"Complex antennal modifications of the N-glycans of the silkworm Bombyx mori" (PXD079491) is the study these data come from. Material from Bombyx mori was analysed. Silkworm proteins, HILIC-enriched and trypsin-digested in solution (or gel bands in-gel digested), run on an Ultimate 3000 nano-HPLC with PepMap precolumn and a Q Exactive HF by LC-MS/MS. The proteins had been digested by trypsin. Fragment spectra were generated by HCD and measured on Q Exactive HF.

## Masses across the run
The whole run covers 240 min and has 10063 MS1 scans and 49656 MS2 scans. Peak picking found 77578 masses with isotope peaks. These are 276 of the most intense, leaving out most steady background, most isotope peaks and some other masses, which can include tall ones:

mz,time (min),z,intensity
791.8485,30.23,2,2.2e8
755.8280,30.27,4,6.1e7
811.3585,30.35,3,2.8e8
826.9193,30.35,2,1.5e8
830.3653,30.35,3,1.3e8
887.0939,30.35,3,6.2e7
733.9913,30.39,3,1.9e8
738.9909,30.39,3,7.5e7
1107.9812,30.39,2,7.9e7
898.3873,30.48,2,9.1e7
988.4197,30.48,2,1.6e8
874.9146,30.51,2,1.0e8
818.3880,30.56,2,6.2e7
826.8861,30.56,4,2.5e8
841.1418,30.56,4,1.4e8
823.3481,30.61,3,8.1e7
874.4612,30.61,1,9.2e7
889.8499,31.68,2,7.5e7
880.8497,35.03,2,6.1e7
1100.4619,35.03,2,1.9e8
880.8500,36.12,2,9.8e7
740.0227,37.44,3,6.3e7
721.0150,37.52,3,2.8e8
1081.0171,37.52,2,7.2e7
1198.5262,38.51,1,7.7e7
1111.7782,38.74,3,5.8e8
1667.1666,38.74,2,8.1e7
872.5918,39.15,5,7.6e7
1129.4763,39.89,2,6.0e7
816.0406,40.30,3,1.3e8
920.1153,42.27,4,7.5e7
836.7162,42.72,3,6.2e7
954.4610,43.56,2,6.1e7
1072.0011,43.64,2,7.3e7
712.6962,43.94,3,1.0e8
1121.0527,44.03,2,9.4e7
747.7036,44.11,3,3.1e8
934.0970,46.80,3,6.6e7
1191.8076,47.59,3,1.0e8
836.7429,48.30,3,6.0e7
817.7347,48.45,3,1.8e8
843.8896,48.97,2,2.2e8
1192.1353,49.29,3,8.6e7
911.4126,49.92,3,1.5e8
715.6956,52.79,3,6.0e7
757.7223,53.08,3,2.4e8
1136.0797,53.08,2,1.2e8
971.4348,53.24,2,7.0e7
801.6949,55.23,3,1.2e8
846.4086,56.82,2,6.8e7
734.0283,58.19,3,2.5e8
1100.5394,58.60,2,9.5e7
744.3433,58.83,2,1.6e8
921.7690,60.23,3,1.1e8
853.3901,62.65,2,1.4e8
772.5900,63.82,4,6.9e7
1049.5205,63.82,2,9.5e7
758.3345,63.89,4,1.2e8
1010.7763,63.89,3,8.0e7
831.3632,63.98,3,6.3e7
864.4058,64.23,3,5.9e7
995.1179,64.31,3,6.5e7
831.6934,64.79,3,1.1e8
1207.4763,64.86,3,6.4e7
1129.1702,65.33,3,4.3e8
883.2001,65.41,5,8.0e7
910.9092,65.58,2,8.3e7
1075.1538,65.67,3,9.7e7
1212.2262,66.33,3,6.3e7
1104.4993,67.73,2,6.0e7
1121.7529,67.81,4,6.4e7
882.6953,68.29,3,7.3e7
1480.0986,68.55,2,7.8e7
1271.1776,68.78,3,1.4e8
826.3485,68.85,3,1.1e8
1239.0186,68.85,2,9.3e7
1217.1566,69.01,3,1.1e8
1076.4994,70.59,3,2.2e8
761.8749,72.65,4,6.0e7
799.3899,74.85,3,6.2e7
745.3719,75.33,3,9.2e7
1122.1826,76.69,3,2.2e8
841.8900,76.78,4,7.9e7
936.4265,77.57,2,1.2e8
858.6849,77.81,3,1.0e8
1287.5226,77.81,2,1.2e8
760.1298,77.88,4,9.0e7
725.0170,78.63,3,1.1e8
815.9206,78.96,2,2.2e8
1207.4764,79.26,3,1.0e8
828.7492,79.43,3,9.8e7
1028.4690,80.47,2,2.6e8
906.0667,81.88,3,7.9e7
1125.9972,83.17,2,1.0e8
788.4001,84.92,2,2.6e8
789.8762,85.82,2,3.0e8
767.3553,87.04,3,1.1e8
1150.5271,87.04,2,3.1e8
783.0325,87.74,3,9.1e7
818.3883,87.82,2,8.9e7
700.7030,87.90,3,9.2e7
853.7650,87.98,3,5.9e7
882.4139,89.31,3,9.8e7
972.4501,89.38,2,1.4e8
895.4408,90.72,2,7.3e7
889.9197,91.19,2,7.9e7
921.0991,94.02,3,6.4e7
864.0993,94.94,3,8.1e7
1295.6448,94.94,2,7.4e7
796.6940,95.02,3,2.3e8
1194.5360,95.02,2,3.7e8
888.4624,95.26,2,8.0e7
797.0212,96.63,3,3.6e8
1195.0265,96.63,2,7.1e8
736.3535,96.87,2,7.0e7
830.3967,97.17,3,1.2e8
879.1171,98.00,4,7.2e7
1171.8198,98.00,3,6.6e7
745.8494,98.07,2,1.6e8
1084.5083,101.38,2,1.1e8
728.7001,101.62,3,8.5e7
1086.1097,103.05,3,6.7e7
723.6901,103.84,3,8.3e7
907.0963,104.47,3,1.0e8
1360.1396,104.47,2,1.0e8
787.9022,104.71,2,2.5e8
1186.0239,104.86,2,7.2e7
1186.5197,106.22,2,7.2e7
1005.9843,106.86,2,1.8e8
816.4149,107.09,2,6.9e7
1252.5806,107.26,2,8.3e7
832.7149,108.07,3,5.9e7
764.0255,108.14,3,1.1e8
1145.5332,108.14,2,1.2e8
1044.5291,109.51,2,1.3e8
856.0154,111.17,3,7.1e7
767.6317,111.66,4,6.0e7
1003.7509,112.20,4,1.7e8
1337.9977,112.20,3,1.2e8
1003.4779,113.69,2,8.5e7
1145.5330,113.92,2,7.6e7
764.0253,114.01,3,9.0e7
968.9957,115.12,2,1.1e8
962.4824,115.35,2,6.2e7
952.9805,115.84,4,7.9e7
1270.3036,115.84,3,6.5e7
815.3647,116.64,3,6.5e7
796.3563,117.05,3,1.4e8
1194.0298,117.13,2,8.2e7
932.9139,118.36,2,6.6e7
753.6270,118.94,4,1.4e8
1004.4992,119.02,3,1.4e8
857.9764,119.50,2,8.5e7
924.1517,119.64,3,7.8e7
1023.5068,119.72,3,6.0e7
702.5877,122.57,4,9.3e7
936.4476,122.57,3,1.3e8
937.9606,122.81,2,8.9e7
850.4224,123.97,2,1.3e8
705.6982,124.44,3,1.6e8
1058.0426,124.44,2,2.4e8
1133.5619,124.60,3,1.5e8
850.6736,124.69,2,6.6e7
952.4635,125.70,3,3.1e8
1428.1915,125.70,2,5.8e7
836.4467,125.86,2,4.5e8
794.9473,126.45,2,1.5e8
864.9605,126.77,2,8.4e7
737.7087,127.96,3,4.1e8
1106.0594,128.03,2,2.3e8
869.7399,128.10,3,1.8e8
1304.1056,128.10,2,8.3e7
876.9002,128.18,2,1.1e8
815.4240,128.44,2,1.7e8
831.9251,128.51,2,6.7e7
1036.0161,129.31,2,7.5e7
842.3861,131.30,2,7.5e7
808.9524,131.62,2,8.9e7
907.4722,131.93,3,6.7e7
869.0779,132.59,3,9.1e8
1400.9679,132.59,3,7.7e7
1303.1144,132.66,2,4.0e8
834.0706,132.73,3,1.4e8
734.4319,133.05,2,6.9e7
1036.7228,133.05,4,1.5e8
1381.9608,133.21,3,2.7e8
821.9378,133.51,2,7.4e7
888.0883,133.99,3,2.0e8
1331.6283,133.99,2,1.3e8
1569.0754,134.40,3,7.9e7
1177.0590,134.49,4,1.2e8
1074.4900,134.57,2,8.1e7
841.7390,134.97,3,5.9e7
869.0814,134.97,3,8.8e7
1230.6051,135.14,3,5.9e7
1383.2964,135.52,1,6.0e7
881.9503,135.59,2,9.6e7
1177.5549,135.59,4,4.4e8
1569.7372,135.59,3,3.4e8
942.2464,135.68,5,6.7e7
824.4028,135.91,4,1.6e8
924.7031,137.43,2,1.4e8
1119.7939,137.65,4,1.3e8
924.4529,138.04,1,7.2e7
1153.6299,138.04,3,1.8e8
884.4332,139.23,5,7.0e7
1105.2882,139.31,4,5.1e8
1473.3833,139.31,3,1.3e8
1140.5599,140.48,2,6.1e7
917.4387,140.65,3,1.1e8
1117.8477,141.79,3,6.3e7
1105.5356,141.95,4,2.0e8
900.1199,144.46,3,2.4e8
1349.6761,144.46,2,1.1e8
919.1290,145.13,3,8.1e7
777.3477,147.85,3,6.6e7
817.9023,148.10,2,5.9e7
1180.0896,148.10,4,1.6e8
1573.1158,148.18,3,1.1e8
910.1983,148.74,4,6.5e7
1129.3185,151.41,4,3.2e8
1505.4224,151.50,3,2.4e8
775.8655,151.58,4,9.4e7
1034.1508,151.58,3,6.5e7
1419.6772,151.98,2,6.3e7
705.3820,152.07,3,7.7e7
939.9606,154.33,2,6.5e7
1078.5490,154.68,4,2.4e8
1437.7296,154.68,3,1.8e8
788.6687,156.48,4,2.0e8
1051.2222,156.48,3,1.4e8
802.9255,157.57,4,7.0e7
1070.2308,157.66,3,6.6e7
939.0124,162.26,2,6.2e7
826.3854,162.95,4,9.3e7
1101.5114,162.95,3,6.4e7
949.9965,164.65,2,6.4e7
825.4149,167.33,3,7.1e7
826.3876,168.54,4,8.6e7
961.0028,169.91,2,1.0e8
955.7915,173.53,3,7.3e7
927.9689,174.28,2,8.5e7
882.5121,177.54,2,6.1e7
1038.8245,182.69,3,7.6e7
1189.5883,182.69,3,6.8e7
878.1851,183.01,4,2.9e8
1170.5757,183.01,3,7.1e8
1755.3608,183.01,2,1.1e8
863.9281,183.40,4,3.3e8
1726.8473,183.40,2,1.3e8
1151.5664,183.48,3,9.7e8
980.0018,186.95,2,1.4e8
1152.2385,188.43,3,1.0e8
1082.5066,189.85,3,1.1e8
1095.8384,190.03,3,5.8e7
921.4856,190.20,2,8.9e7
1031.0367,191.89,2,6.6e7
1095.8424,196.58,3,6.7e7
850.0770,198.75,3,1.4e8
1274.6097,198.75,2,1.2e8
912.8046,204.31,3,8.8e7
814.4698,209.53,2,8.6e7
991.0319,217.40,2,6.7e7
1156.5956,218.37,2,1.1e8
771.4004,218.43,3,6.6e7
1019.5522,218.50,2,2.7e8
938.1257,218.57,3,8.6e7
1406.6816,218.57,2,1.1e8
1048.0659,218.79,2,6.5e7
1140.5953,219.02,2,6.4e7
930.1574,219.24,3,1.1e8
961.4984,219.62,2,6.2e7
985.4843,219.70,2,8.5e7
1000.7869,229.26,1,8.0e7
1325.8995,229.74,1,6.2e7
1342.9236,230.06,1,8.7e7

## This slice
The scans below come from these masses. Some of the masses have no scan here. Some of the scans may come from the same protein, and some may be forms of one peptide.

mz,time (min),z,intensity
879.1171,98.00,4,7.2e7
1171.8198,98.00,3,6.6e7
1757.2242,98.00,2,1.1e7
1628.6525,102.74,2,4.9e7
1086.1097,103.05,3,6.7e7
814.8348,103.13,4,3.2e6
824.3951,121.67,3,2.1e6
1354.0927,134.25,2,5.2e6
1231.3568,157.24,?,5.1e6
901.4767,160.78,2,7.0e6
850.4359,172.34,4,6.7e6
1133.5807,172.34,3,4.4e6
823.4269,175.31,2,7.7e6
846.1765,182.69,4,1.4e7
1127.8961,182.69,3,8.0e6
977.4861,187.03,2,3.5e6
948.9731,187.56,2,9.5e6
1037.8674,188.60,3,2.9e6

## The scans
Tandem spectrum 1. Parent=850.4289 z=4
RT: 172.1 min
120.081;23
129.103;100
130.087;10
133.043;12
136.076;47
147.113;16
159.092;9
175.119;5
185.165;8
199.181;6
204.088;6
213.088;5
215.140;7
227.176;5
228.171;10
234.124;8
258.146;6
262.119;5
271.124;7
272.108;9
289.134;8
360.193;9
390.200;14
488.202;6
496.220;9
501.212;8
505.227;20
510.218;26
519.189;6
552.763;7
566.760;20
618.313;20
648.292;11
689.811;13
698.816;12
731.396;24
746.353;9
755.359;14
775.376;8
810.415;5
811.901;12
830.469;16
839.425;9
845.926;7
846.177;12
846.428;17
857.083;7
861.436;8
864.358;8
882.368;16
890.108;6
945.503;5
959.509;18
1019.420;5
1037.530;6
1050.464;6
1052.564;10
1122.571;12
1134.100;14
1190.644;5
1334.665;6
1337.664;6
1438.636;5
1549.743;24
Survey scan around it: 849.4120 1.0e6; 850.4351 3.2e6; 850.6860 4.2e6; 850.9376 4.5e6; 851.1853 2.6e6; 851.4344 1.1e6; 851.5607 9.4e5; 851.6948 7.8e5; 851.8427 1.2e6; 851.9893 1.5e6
Candidate sequences:
1. C[Carbamidomethyl]KDDVYTHLYTLIVKPDNTYEVLIDNEK: 99%
Source protein: Calreticulin (crt, Q7Z1E6)
Peaks accounted for:
  147.113 y1 +K
  390.200 y3 +NE
  505.227 y4 +D
  618.313 y5 +I
  731.396 y6 +L
  830.469 y7 +V
  959.509 y8 +E
  1122.571 y9 +Y
  1337.664 y11 +NT
  1549.743 y13 +PD
  775.376 y13(2+)
  839.425 y14(2+) +K
  945.503 y16(2+) +IV
  1052.564 y18(2+) +TL
  1134.100 y19(2+) +Y
  1190.644 y20(2+) +L
  1037.530 y26(3+)
  289.134 b2 +C[Carbamidomethyl]K
  519.189 b4 +DD
  882.368 b7 +VYT
  1019.420 b8 +H
  510.218 b8(2+)
  566.760 b9(2+) +L
  648.292 b10(2+) +Y
  698.816 b11(2+) +T
  755.359 b12(2+) +L
  811.901 b13(2+) +I
  861.436 b14(2+) +V
  857.083 b21(3+)
  1334.665 b22(2+) +V
  890.108 b22(3+)
  129.103 y1-18
  130.087 y1-17
  258.146 y2-18
  488.202 y4-17
  271.124 b2-18
  272.108 b2-17
  864.358 b7-18
  501.212 b8-18(2+)
  689.811 b11-18(2+)
  746.353 b12-18(2+)
  133.043 a1
  845.926 prec-18(4+)
  846.177 prec-17(4+)
  199.181 LI-28 internal
  213.088 PD internal
  215.140 TL internal
  227.176 LI internal
  228.171 VK internal
  136.076 imm(Y)
  846.428 prec-17(4+) 13C

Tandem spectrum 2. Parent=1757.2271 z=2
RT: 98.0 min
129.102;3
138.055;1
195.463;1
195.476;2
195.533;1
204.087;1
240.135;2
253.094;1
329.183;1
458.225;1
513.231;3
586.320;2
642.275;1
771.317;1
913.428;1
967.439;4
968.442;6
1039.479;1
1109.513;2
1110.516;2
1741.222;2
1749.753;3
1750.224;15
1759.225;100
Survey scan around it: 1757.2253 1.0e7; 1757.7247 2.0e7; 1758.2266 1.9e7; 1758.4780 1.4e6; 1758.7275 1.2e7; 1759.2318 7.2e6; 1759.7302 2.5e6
Candidate sequences: no confident match

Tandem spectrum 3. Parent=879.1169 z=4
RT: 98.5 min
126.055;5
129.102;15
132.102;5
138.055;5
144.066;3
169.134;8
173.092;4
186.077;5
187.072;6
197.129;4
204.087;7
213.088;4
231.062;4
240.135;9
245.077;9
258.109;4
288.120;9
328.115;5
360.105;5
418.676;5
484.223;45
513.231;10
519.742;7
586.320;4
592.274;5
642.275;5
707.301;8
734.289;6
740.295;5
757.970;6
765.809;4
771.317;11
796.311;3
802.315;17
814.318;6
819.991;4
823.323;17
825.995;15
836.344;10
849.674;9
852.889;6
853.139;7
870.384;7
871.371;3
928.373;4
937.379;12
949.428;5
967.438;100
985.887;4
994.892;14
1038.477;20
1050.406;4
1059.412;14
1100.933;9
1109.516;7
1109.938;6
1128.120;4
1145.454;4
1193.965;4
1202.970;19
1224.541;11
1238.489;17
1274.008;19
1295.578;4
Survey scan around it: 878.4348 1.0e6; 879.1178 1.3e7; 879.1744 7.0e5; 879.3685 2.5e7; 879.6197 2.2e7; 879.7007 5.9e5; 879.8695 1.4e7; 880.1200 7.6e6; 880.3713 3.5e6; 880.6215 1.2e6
Candidate sequences: none found

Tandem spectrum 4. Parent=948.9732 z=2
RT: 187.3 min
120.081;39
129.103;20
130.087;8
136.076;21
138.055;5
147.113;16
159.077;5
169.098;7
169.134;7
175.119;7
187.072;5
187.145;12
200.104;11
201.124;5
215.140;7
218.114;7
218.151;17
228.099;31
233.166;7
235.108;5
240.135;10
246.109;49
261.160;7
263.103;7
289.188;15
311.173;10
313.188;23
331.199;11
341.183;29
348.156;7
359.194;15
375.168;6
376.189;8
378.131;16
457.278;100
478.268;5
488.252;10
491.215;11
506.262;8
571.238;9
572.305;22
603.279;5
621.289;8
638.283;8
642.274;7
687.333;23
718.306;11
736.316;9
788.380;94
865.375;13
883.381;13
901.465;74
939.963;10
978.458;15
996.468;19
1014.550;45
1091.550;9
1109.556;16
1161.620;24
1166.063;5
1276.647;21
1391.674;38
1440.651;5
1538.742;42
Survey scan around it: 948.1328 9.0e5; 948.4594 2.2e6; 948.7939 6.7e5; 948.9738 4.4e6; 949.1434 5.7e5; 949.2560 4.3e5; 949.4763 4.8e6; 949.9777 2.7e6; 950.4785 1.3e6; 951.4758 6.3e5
Candidate sequences:
1. SGTIFDDFLITDDPAAAK: 99%
Source protein: Calreticulin (crt, Q7Z1E6)
Peaks accounted for:
  147.113 y1 +K
  218.151 y2 +A
  289.188 y3 +A
  457.278 y5 +PA
  572.305 y6 +D
  687.333 y7 +D
  788.380 y8 +T
  901.465 y9 +I
  1014.550 y10 +L
  1161.620 y11 +F
  1276.647 y12 +D
  1391.674 y13 +D
  1538.742 y14 +F
  246.109 b3 +SGT
  359.194 b4 +I
  506.262 b5 +F
  621.289 b6 +D
  736.316 b7 +D
  883.381 b8 +F
  996.468 b9 +L
  1109.556 b10 +I
  1440.651 b13 +TDD
  129.103 y1-18
  130.087 y1-17
  201.124 y2-17
  228.099 b3-18
  341.183 b4-18
  488.252 b5-18
  603.279 b6-18
  718.306 b7-18
  865.375 b8-18
  978.458 b9-18
  1091.550 b10-18
  218.114 a3
  331.199 a4
  478.268 a5
  939.963 prec-18(2+)
  159.077 GT internal
  169.098 PA internal
  187.145 TI-28 internal
  215.140 TI internal
  233.166 IF-28 internal
  235.108 FD-28 internal
  240.135 PAA internal
  261.160 IF internal
  263.103 FD internal
  311.173 PAAA internal
  376.189 IFD internal
  378.131 FDD internal
  491.215 IFDD internal
  120.081 imm(F)

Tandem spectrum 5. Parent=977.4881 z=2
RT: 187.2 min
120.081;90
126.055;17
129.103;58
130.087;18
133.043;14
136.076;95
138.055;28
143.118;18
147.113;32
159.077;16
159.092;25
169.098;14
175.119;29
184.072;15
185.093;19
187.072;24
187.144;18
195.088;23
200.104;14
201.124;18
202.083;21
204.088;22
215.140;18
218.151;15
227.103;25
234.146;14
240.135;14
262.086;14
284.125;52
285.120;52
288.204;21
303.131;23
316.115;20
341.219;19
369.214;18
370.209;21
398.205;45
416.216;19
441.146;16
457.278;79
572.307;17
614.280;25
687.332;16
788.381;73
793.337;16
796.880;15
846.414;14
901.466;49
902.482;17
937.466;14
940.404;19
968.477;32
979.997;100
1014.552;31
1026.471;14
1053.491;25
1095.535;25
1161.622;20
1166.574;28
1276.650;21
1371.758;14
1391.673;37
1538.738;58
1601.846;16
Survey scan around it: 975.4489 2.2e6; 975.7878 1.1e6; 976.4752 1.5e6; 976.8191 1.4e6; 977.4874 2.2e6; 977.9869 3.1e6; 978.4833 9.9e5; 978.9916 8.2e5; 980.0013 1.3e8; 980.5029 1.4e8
Relative to scan 4, this peptide measures about 57.03 Da heavier. Shared peaks include scan 4's y7, y8, y9, y10, y11, y12, y13 and y14. Moved by the same mass: that scan's b3 to 303.131, b4 to 416.216, b7 to 793.337, b8 to 940.404, b9 to 1053.491.
Candidate sequences:
1. [Carbamidomethyl]-SGTIFDDFLITDDPAAAK: 70%
Source protein: Calreticulin (crt, Q7Z1E6), if the peptide is right
Peaks accounted for:
  147.113 y1 +K
  218.151 y2 +A
  457.278 y5 +PAA
  572.307 y6 +D
  687.332 y7 +D
  788.381 y8 +T
  901.466 y9 +I
  1014.552 y10 +L
  1161.622 y11 +F
  1276.650 y12 +D
  1391.673 y13 +D
  1538.738 y14 +F
  202.083 b2 +[Carbamidomethyl]-SG
  303.131 b3 +T
  416.216 b4 +I
  793.337 b7 +FDD
  940.404 b8 +F
  1053.491 b9 +L
  1166.574 b10 +I
  129.103 y1-18
  130.087 y1-17
  201.124 y2-17
  184.072 b2-18
  285.120 b3-18
  398.205 b4-18
  968.477 prec-18(2+)
  159.077 GT internal
  169.098 PA internal
  187.144 TI-28 internal
  215.140 TI internal
  240.135 PAA internal
  284.125 DPA internal
  120.081 imm(F)

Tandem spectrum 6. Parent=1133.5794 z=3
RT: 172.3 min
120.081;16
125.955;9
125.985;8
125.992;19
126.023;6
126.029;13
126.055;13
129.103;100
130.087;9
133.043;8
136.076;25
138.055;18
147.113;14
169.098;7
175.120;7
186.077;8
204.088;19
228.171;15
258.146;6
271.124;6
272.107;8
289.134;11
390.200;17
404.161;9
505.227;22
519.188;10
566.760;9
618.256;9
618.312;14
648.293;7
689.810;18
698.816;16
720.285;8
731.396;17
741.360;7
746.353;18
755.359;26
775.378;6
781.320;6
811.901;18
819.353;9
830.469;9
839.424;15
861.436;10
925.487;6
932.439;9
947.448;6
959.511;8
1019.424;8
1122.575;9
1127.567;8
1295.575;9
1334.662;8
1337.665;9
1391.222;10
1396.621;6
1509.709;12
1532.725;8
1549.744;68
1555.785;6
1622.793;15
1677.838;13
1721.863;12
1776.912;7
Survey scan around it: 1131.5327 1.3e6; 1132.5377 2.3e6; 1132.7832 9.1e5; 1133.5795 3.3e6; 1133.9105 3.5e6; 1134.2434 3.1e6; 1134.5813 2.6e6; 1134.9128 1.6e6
The same neutral mass as scan 1, at another charge and at about the same time. Recurring here: scan 1's y6, y7, y8, y9, y11, y13, y13(2+) and y14(2+).
Candidate sequences:
1. C[Carbamidomethyl]KDDVYTHLYTLIVKPDNTYEVLIDNEK: 99%
Source protein: Calreticulin (crt, Q7Z1E6)
Peaks accounted for:
  147.113 y1 +K
  390.200 y3 +NE
  505.227 y4 +D
  618.312 y5 +I
  731.396 y6 +L
  830.469 y7 +V
  959.511 y8 +E
  1122.575 y9 +Y
  1337.665 y11 +NT
  1549.744 y13 +PD
  775.378 y13(2+)
  1677.838 y14 +K
  839.424 y14(2+)
  1776.912 y15 +V
  1391.222 y23(2+)
  1555.785 y26(2+) +DDV
  289.134 b2 +C[Carbamidomethyl]K
  404.161 b3 +D
  519.188 b4 +D
  618.256 b5 +V
  781.320 b6 +Y
  1019.424 b8 +TH
  566.760 b9(2+) +L
  1295.575 b10 +Y
  648.293 b10(2+)
  1396.621 b11 +T
  698.816 b11(2+)
  1509.709 b12 +L
  755.359 b12(2+)
  1622.793 b13 +I
  811.901 b13(2+)
  1721.863 b14 +V
  861.436 b14(2+)
  925.487 b15(2+) +K
  1334.662 b22(2+)
  129.103 y1-18
  130.087 y1-17
  258.146 y2-18
  1532.725 y13-17
  271.124 b2-18
  272.107 b2-17
  689.810 b11-18(2+)
  746.353 b12-18(2+)
  133.043 a1
  1127.567 prec-18(3+)
  228.171 VK internal
  720.285 PDNTYE internal
  136.076 imm(Y)

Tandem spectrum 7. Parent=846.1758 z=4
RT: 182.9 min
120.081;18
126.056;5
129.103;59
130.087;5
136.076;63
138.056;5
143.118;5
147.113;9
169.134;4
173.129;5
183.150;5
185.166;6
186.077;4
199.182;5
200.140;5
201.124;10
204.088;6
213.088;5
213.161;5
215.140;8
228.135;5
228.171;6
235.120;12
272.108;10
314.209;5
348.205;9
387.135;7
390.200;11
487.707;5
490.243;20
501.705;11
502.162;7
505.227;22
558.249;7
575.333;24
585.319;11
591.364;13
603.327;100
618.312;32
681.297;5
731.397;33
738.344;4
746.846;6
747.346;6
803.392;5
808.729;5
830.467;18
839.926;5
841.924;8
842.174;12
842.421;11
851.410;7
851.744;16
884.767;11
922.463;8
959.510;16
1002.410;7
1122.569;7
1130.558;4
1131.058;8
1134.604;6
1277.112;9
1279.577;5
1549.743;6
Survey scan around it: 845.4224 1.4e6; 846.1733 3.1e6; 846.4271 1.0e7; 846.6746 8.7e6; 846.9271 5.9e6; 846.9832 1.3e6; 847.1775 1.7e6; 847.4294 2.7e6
Relative to scan 1, this peptide measures about 17.01 Da lighter. The peaks in common include scan 1's y3, y4, y5, y6, y7, y8, y9 and y13. Moved by the same mass, divided by the ion's charge: that scan's b8 to 1002.410, b8(2+) to 501.705, b9(2+) to 558.249, b12(2+) to 746.846, b13(2+) to 803.392.
Candidate sequences:
1. C[Pyro-carbamidomethyl]KDDVYTHLYTLIVKPDNTYEVLIDNEK: 75%
Source protein: Calreticulin (crt, Q7Z1E6), if the peptide is right
Peaks accounted for:
  147.113 y1 +K
  390.200 y3 +NE
  505.227 y4 +D
  618.312 y5 +I
  731.397 y6 +L
  830.467 y7 +V
  959.510 y8 +E
  1122.569 y9 +Y
  1549.743 y13
  272.108 b2 +C[Pyro-carbamidomethyl]K
  387.135 b3 +D
  502.162 b4 +D
  1002.410 b8
  501.705 b8(2+)
  558.249 b9(2+) +L
  746.846 b12(2+) +YTL
  803.392 b13(2+) +I
  1130.558 b19(2+)
  851.410 b21(3+) +YE
  129.103 y1-18
  130.087 y1-17
  681.297 b11-18(2+)
  841.924 prec-17(4+)
  136.076 imm(Y)
  747.346 b12(2+) 13C
  842.174 prec-17(4+) 13C
  842.421 prec-17(4+) 13C2
  851.744 b21(3+) 13C
  1131.058 b19(2+) 13C

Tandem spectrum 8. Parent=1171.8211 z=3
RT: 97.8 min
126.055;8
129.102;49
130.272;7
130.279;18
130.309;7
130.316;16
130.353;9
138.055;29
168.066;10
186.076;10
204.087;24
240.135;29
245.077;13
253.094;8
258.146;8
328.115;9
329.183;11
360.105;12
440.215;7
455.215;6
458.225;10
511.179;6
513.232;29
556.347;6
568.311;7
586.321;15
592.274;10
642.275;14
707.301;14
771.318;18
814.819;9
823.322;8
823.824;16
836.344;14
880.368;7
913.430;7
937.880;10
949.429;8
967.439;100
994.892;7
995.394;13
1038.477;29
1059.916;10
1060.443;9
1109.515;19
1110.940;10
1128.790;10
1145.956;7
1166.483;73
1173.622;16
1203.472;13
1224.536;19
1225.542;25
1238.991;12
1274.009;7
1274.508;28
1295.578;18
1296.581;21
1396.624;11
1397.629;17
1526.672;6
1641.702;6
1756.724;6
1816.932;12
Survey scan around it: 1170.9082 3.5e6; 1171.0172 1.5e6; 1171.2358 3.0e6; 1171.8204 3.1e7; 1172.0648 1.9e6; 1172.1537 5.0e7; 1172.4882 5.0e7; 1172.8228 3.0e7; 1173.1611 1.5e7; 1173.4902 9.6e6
Candidate sequences: no peptide assigned

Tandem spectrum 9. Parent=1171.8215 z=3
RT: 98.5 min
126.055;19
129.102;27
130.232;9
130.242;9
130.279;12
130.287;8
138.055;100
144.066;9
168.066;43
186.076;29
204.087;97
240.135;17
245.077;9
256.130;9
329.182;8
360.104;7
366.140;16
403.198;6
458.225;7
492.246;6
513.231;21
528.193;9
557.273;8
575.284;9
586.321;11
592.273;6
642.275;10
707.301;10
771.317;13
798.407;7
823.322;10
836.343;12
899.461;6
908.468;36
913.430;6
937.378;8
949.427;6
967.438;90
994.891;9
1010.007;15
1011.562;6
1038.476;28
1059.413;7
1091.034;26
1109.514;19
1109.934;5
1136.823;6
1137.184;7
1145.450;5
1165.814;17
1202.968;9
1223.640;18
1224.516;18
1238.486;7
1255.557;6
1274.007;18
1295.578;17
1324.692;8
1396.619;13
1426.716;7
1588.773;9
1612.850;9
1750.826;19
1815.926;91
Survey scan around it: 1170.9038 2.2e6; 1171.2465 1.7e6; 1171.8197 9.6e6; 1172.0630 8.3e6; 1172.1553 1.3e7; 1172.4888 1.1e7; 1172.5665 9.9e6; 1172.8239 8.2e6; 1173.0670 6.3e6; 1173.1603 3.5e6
Candidate sequences: unassigned

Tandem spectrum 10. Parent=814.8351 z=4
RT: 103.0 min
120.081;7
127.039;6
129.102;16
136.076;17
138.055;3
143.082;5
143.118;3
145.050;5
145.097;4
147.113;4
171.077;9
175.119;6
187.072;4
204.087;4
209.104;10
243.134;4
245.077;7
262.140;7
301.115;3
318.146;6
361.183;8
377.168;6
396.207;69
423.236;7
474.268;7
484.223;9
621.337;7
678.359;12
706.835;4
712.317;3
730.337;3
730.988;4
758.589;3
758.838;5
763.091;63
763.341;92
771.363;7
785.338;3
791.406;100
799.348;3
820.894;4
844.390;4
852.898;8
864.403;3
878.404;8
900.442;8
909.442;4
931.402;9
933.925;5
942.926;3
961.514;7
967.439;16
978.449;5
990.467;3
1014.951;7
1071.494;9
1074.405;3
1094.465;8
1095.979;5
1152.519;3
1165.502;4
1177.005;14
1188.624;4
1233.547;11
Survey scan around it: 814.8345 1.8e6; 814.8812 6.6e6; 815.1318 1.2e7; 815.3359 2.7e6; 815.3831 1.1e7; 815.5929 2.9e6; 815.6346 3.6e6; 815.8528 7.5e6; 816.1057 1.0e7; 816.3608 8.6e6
Candidate sequences: no confident match

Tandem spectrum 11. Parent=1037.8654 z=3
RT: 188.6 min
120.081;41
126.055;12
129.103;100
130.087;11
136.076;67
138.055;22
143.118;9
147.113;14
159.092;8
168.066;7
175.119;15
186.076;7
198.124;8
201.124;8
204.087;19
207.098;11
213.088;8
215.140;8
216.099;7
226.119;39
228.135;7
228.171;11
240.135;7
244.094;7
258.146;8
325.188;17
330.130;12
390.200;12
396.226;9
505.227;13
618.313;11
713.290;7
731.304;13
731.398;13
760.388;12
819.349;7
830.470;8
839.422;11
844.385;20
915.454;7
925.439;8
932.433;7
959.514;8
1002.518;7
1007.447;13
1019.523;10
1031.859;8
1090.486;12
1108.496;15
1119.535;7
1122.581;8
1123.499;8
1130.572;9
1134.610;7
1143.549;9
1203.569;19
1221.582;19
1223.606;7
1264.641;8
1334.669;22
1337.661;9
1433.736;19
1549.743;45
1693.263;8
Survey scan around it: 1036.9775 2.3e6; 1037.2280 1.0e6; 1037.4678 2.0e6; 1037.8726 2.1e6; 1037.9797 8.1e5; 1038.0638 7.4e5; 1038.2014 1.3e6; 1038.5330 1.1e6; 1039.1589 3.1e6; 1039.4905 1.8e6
Candidate sequences:
1. DDVYTHLYTLIVKPDNTYEVLIDNEK isolated at M+1: 99%
Source protein: Calreticulin (crt, Q7Z1E6)
Peaks accounted for:
  147.113 y1 +K
  390.200 y3 +NE
  505.227 y4 +D
  618.313 y5 +I
  731.398 y6 +L
  830.470 y7 +V
  959.514 y8 +E
  1122.581 y9 +Y
  1337.661 y11 +NT
  1549.743 y13 +PD
  839.422 y14(2+) +K
  330.130 b3 +DDV
  731.304 b6 +YTH
  844.385 b7 +L
  1007.447 b8 +Y
  1108.496 b9 +T
  1221.582 b10 +L
  1334.669 b11 +I
  1433.736 b12 +V
  129.103 y1-18
  130.087 y1-17
  258.146 y2-18
  713.290 b6-18
  1090.486 b9-18
  1203.569 b10-18
  1031.859 prec-17(3+)
  213.088 PD internal
  215.140 TL internal
  216.099 NT internal
  228.171 VK internal
  244.094 NE internal
  136.076 imm(Y)

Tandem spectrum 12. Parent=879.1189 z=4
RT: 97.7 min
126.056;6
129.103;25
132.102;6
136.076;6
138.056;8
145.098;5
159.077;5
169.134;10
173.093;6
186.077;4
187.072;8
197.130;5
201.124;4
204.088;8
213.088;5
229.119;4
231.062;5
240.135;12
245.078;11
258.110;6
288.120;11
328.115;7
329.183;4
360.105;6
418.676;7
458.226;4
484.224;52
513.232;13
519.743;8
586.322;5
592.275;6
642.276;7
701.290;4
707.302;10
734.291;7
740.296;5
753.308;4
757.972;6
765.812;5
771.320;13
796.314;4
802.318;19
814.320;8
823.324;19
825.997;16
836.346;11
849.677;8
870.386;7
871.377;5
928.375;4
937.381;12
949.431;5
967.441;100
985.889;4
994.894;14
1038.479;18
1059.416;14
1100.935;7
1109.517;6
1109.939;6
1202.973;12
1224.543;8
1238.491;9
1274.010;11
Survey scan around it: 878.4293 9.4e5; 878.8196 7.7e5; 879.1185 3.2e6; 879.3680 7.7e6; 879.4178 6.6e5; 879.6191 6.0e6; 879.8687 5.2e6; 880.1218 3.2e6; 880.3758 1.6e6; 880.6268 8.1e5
Candidate sequences: unknown

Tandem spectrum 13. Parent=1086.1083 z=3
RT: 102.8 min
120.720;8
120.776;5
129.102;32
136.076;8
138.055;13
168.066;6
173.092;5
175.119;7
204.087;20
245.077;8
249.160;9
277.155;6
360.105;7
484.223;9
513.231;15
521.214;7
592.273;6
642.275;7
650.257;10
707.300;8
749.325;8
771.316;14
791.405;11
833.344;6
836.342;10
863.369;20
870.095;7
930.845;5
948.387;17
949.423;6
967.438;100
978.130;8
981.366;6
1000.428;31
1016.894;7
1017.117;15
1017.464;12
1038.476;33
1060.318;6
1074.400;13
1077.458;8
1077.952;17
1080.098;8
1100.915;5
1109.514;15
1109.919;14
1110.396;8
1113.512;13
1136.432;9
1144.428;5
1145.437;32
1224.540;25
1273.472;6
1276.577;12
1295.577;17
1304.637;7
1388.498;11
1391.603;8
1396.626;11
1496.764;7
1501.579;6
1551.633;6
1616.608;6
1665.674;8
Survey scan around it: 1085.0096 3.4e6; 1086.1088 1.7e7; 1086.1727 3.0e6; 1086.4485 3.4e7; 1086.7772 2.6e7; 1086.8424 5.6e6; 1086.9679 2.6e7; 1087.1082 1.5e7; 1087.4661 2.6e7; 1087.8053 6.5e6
Candidate sequences: unassigned

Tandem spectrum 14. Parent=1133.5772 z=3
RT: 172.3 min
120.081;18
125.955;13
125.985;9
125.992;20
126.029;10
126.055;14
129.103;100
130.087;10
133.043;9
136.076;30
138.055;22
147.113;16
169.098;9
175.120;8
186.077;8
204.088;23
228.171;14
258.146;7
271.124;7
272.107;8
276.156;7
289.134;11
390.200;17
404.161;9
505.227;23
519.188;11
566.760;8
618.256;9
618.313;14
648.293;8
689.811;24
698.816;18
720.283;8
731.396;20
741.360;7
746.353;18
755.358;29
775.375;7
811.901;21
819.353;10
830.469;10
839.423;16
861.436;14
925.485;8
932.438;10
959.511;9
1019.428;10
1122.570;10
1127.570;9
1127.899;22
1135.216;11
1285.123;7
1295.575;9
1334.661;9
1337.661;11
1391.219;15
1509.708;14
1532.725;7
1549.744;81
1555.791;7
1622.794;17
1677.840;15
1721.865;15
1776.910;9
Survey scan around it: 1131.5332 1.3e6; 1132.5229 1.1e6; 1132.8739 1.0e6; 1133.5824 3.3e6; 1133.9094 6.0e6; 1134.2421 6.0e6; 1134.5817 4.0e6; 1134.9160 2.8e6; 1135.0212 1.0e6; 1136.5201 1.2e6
The same precursor as scan 6 and at about the same time. The peaks in common include scan 6's y9, y11, y13, y13(2+), y14, y14(2+), y15 and y26(2+).
Candidate sequences:
1. C[Carbamidomethyl]KDDVYTHLYTLIVKPDNTYEVLIDNEK: 99%
Source protein: Calreticulin (crt, Q7Z1E6)
Peaks accounted for:
  147.113 y1 +K
  276.156 y2 +E
  390.200 y3 +N
  505.227 y4 +D
  618.313 y5 +I
  731.396 y6 +L
  830.469 y7 +V
  959.511 y8 +E
  1122.570 y9 +Y
  1337.661 y11 +NT
  1549.744 y13 +PD
  775.375 y13(2+)
  1677.840 y14 +K
  839.423 y14(2+)
  1776.910 y15 +V
  1555.791 y26(2+)
  289.134 b2 +C[Carbamidomethyl]K
  404.161 b3 +D
  519.188 b4 +D
  618.256 b5 +V
  1019.428 b8 +YTH
  566.760 b9(2+) +L
  1295.575 b10 +Y
  648.293 b10(2+)
  698.816 b11(2+) +T
  1509.708 b12 +L
  755.358 b12(2+)
  1622.794 b13 +I
  811.901 b13(2+)
  1721.865 b14 +V
  861.436 b14(2+)
  925.485 b15(2+) +K
  1285.123 b21(2+)
  1334.661 b22(2+) +V
  129.103 y1-18
  130.087 y1-17
  258.146 y2-18
  1532.725 y13-17
  271.124 b2-18
  272.107 b2-17
  689.811 b11-18(2+)
  746.353 b12-18(2+)
  133.043 a1
  1127.570 prec-18(3+)
  1127.899 prec-17(3+)
  228.171 VK internal
  720.283 PDNTYE internal
  136.076 imm(Y)

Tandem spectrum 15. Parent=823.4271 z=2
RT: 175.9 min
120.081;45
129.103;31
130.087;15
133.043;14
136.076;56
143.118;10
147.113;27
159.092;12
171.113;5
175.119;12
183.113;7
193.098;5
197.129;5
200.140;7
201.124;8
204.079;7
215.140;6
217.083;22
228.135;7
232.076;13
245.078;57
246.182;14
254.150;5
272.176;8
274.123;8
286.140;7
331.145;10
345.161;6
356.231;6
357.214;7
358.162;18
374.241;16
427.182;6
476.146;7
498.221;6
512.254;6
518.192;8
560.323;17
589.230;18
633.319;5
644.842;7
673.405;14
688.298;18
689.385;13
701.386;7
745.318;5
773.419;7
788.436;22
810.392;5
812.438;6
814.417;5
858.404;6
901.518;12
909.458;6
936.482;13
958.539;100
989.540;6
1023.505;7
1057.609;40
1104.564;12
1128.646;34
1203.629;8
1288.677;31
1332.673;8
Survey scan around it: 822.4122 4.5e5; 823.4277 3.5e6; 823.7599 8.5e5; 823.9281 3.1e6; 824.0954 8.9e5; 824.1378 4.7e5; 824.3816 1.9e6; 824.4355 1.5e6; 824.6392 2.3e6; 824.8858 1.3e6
Candidate sequences:
1. DEIC[Carbamidomethyl]AVGLDLWQVK: 99%
Source protein: Calreticulin (crt, Q7Z1E6)
Peaks accounted for:
  147.113 y1 +K
  246.182 y2 +V
  374.241 y3 +Q
  560.323 y4 +W
  673.405 y5 +L
  788.436 y6 +D
  901.518 y7 +L
  958.539 y8 +G
  1057.609 y9 +V
  1128.646 y10 +A
  1288.677 y11 +C[Carbamidomethyl]
  644.842 y11(2+)
  701.386 y12(2+) +I
  245.078 b2 +DE
  358.162 b3 +I
  518.192 b4 +C[Carbamidomethyl]
  589.230 b5 +A
  688.298 b6 +V
  745.318 b7 +G
  858.404 b8 +L
  129.103 y1-18
  130.087 y1-17
  356.231 y3-18
  357.214 y3-17
  217.083 a2
  814.417 prec-18(2+)
  143.118 AV-28 internal
  171.113 AV internal
  200.140 QV-28 internal
  204.079 C[Carbamidomethyl]A-28 internal
  228.135 QV internal
  232.076 C[Carbamidomethyl]A internal
  274.123 IC[Carbamidomethyl] internal
  286.140 GLD internal
  331.145 C[Carbamidomethyl]AV internal
  345.161 IC[Carbamidomethyl]A internal
  133.043 imm(C(cam))
  159.092 imm(W)

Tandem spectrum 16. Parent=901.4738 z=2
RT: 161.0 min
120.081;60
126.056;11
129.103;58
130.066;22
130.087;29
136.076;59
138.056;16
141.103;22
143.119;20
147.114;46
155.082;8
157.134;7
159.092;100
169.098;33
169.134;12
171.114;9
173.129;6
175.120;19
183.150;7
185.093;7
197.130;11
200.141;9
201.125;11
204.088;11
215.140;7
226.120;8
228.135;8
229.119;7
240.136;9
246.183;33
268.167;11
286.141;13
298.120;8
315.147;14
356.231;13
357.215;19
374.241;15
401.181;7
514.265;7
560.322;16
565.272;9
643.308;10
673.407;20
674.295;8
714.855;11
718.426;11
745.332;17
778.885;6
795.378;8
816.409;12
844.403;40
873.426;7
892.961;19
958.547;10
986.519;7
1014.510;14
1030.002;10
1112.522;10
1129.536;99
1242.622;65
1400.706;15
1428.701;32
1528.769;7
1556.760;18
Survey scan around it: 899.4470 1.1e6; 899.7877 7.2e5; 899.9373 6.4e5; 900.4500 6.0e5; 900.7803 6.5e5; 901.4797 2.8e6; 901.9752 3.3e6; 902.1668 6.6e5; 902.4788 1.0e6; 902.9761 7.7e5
Against scan 15, this peptide measures about 156.09 Da heavier. Shared peaks include scan 15's y1, y2, y3, y4, y5 and y8. Shifted by that mass: scan 15's b2 to 401.181 (b3 here), b3 to 514.265 (b4 here), b4 to 674.295 (b5 here), b5 to 745.332 (b6 here), b6 to 844.403 (b7 here).
Candidate sequences:
1. RDEIC[Carbamidomethyl]AVGLDLWQVK: 99%
Source protein: Calreticulin (crt, Q7Z1E6)
Peaks accounted for:
  147.114 y1 +K
  246.183 y2 +V
  374.241 y3 +Q
  560.322 y4 +W
  673.407 y5 +L
  958.547 y8 +GLD
  401.181 b3 +RDE
  514.265 b4 +I
  674.295 b5 +C[Carbamidomethyl]
  745.332 b6 +A
  844.403 b7 +V
  1014.510 b9 +GL
  1129.536 b10 +D
  565.272 b10(2+)
  1242.622 b11 +L
  1428.701 b12 +W
  714.855 b12(2+)
  1556.760 b13 +Q
  778.885 b13(2+)
  129.103 y1-18
  130.087 y1-17
  356.231 y3-18
  357.215 y3-17
  816.409 a7
  986.519 a9
  1400.706 a12
  1528.769 a13
  892.961 prec-17(2+)
  143.119 AV-28 internal
  171.114 AV internal
  200.141 QV-28 internal
  201.125 LD-28 internal
  228.135 QV internal
  229.119 LD internal
  286.141 GLD internal
  315.147 WQ internal
  159.092 imm(W)

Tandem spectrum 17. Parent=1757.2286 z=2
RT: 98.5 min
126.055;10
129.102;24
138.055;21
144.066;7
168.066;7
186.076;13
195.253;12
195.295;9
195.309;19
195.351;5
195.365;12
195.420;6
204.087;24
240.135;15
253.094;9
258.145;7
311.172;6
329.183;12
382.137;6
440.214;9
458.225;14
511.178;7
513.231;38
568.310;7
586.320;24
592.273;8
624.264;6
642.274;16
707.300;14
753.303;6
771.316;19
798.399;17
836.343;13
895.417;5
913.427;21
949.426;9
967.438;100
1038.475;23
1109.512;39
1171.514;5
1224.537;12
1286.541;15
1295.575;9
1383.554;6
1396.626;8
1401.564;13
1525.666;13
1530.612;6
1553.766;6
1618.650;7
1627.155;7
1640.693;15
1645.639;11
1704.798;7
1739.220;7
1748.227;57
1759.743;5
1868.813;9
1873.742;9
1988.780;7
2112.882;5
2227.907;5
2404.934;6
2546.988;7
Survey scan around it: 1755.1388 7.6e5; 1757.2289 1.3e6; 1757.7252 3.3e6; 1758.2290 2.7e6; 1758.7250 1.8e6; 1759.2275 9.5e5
Candidate sequences: unknown

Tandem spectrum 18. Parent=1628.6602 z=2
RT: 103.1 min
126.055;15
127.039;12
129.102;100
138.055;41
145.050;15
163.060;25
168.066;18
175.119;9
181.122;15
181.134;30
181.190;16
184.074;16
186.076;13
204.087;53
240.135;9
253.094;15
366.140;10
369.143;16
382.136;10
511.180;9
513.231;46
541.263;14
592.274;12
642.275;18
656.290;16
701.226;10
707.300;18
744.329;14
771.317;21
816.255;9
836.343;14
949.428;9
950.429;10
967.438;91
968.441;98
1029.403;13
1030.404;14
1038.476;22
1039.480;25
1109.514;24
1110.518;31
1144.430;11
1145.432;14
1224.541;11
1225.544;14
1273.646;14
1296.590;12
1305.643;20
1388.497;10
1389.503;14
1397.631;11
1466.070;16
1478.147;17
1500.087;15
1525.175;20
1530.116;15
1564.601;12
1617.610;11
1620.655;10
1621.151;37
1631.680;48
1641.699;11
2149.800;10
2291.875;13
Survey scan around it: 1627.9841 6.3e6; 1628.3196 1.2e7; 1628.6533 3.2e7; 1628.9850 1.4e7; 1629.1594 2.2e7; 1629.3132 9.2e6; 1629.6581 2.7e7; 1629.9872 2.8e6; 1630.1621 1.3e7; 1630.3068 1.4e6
Candidate sequences: unidentified

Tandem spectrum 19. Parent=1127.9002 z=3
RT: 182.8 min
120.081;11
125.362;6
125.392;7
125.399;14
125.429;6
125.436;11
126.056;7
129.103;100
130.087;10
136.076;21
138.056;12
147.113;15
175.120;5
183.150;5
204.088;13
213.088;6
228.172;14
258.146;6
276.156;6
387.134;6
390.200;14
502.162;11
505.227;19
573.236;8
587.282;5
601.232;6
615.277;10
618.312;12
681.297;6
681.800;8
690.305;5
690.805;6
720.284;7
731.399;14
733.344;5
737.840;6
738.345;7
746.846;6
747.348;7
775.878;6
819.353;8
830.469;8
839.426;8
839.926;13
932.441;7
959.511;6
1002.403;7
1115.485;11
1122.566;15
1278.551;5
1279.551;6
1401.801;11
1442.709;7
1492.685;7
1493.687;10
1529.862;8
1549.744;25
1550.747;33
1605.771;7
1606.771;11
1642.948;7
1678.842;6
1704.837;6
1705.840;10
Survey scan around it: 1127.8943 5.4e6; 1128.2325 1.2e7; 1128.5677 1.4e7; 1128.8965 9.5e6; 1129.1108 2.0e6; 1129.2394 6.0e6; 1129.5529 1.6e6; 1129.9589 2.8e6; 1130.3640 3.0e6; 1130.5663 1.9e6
Relative to scan 1, this peptide measures about 17.01 Da lighter. Shared peaks include scan 1's y4, y5, y6, y7, y8, y9, y13 and y14(2+). Moved by the same mass, divided by the ion's charge: that scan's b8 to 1002.403, b11(2+) to 690.305, b12(2+) to 746.846.
Candidate sequences:
1. C[Pyro-carbamidomethyl]KDDVYTHLYTLIVKPDNTYEVLIDNEK: 70%
Source protein: Calreticulin (crt, Q7Z1E6), if the peptide is right
Peaks accounted for:
  147.113 y1 +K
  276.156 y2 +E
  390.200 y3 +N
  505.227 y4 +D
  618.312 y5 +I
  731.399 y6 +L
  830.469 y7 +V
  959.511 y8 +E
  1122.566 y9 +Y
  1549.744 y13
  839.426 y14(2+) +K
  387.134 b3 +C[Pyro-carbamidomethyl]KD
  502.162 b4 +D
  601.232 b5 +V
  1002.403 b8 +YTH
  1115.485 b9 +L
  1278.551 b10 +Y
  690.305 b11(2+) +T
  1492.685 b12 +L
  746.846 b12(2+)
  1605.771 b13 +I
  1704.837 b14 +V
  129.103 y1-18
  130.087 y1-17
  258.146 y2-18
  681.297 b11-18(2+)
  737.840 b12-18(2+)
  573.236 a5
  720.284 PDNTYE internal
  136.076 imm(Y)
  681.800 b11-18(2+) 13C
  690.805 b11(2+) 13C
  738.345 b12-18(2+) 13C
  747.348 b12(2+) 13C
  839.926 y14(2+) 13C
  1279.551 b10 13C
  1493.687 b12 13C
  1550.747 y13 13C
  1606.771 b13 13C
  1705.840 b14 13C

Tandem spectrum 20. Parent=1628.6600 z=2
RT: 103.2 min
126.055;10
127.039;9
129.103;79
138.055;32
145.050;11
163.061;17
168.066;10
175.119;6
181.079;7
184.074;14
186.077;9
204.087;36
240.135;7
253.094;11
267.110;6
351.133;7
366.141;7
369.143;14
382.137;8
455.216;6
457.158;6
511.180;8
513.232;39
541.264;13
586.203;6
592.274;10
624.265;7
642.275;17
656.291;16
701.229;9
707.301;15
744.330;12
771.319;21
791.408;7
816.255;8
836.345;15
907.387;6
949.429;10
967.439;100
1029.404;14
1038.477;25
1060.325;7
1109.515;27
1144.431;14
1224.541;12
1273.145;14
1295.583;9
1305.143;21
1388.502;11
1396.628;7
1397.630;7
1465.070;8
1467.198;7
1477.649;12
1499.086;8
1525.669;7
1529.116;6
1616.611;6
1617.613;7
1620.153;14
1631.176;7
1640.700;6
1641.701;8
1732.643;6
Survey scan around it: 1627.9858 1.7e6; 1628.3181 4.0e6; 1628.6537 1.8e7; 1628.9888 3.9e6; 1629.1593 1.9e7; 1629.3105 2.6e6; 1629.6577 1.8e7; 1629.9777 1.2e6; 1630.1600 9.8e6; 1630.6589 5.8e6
Candidate sequences: no confident match

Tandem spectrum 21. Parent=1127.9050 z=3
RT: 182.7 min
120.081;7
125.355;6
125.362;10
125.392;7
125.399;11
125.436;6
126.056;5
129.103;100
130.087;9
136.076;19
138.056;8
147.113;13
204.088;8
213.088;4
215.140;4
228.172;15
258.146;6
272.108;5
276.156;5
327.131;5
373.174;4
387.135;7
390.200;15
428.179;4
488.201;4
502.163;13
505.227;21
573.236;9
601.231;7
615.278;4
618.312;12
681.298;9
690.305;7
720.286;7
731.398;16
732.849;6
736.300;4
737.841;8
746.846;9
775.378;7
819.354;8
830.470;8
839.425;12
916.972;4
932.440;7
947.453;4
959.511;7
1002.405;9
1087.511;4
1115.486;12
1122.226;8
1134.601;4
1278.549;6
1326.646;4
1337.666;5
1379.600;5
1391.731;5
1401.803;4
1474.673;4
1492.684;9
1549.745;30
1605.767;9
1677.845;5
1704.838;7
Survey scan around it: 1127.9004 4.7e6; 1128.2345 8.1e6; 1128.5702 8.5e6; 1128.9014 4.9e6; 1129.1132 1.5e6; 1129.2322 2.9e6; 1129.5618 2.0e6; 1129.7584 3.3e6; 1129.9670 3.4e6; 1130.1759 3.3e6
Relative to scan 1, the neutral mass is about 16.99 Da lighter. The peaks in common include scan 1's y5, y6, y7, y8, y11, y13, y13(2+) and y14(2+). Shifted by that mass, divided by the ion's charge: that scan's b8 to 1002.405, b11(2+) to 690.305, b12(2+) to 746.846.
Candidate sequences:
1. C[Pyro-carbamidomethyl]KDDVYTHLYTLIVKPDNTYEVLIDNEK: 75%
Source protein: Calreticulin (crt, Q7Z1E6), if the peptide is right
Peaks accounted for:
  147.113 y1 +K
  276.156 y2 +E
  390.200 y3 +N
  505.227 y4 +D
  618.312 y5 +I
  731.398 y6 +L
  830.470 y7 +V
  959.511 y8 +E
  1337.666 y11 +NTY
  1549.745 y13 +PD
  775.378 y13(2+)
  1677.845 y14 +K
  839.425 y14(2+)
  272.108 b2 +C[Pyro-carbamidomethyl]K
  387.135 b3 +D
  502.163 b4 +D
  601.231 b5 +V
  1002.405 b8 +YTH
  1115.486 b9 +L
  1278.549 b10 +Y
  1379.600 b11 +T
  690.305 b11(2+)
  1492.684 b12 +L
  746.846 b12(2+)
  1605.767 b13 +I
  1704.838 b14 +V
  916.972 b15(2+) +K
  129.103 y1-18
  130.087 y1-17
  258.146 y2-18
  373.174 y3-17
  488.201 y4-17
  681.298 b11-18(2+)
  1474.673 b12-18
  737.841 b12-18(2+)
  573.236 a5
  1122.226 prec-17(3+)
  213.088 PD internal
  215.140 TL internal
  228.172 VK internal
  327.131 PDN internal
  428.179 PDNT internal
  720.286 PDNTYE internal
  136.076 imm(Y)

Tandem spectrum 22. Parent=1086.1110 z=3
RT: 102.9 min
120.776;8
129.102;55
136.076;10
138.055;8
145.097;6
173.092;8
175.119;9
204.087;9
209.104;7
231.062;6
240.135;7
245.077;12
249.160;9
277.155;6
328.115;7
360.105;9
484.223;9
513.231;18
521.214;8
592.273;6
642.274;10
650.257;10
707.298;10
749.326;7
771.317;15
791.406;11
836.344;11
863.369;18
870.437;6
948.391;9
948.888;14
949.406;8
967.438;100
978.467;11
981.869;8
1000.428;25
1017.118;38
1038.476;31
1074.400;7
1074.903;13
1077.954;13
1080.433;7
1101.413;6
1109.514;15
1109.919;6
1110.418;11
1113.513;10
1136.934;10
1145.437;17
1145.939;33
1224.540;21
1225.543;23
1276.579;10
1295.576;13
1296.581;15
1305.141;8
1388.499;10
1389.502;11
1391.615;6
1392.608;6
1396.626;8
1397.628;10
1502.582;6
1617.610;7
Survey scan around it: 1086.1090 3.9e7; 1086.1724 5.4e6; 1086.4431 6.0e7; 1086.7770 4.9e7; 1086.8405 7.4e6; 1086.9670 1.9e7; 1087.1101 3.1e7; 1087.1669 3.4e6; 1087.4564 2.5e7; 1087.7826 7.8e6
Candidate sequences: not identified

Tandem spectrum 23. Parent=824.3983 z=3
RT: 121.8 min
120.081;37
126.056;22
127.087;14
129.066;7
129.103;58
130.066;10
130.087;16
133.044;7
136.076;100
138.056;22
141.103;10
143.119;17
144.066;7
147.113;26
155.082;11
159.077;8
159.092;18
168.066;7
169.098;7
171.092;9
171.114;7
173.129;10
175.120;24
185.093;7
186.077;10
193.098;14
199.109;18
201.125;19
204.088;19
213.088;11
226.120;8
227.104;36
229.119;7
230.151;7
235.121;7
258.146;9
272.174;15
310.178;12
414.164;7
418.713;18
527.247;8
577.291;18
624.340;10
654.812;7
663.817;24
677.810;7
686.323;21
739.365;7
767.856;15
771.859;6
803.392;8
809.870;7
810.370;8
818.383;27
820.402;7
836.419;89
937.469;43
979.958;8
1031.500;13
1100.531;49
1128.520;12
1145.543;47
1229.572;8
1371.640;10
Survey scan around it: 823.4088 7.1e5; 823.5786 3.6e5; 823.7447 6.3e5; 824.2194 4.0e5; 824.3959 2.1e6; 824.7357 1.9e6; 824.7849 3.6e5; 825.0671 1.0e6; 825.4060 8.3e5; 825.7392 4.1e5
Candidate sequences:
1. GPWVHPEIDNPEYTPDSNLYK: 99%
Source protein: Calreticulin (crt, Q7Z1E6)
Peaks accounted for:
  147.113 y1 +K
  310.178 y2 +Y
  624.340 y5 +SNL
  739.365 y6 +D
  836.419 y7 +P
  418.713 y7(2+)
  937.469 y8 +T
  1100.531 y9 +Y
  1229.572 y10 +E
  663.817 y11(2+) +P
  155.082 b2 +GP
  577.291 b5 +WVH
  803.392 b7 +PE
  1031.500 b9 +ID
  1145.543 b10 +N
  1371.640 b12 +PE
  686.323 b12(2+)
  767.856 b13(2+) +Y
  818.383 b14(2+) +T
  129.103 y1-18
  130.087 y1-17
  654.812 y11-18(2+)
  1128.520 b10-17
  677.810 b12-17(2+)
  809.870 b14-17(2+)
  127.087 a2
  171.114 TP-28 internal
  185.093 PD-28 internal
  199.109 TP internal
  201.125 ID-28 internal
  213.088 PD internal
  227.104 PE internal
  229.119 ID internal
  235.121 HP internal
  414.164 PDSN internal
  527.247 PDSNL internal
  136.076 imm(Y)
  159.092 imm(W)
  810.370 b14-17(2+) 13C

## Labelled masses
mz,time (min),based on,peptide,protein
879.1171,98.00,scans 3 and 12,unassigned,-
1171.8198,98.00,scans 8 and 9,unassigned,-
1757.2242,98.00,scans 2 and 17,unassigned,-
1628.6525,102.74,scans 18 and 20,unassigned,-
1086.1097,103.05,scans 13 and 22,unassigned,-
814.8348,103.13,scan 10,unassigned,-
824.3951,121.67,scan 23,GPWVHPEIDNPEYTPDSNLYK,crt
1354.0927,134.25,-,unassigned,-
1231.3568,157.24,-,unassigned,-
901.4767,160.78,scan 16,RDEIC[Carbamidomethyl]AVGLDLWQVK,crt
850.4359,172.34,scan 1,C[Carbamidomethyl]KDDVYTHLYTLIVKPDNTYEVLIDNEK,crt
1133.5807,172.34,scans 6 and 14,C[Carbamidomethyl]KDDVYTHLYTLIVKPDNTYEVLIDNEK,crt
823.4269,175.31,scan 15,DEIC[Carbamidomethyl]AVGLDLWQVK,crt
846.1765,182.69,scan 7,C[Pyro-carbamidomethyl]KDDVYTHLYTLIVKPDNTYEVLIDNEK (uncertain),"crt, if the peptide is right"
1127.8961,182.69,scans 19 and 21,C[Pyro-carbamidomethyl]KDDVYTHLYTLIVKPDNTYEVLIDNEK (uncertain),"crt, if the peptide is right"
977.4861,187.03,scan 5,[Carbamidomethyl]-SGTIFDDFLITDDPAAAK (uncertain),"crt, if the peptide is right"
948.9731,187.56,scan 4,SGTIFDDFLITDDPAAAK,crt
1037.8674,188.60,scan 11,DDVYTHLYTLIVKPDNTYEVLIDNEK isolated at M+1,crt

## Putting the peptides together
- Scans 1, 4, 6, 11, 14, 15, 16 and 23: 6 peptides of Calreticulin (crt, Q7Z1E6). These scans cover residues 163-190 and 287-340 of its 398 residues. Scans 5, 7, 19 and 21 may belong here too.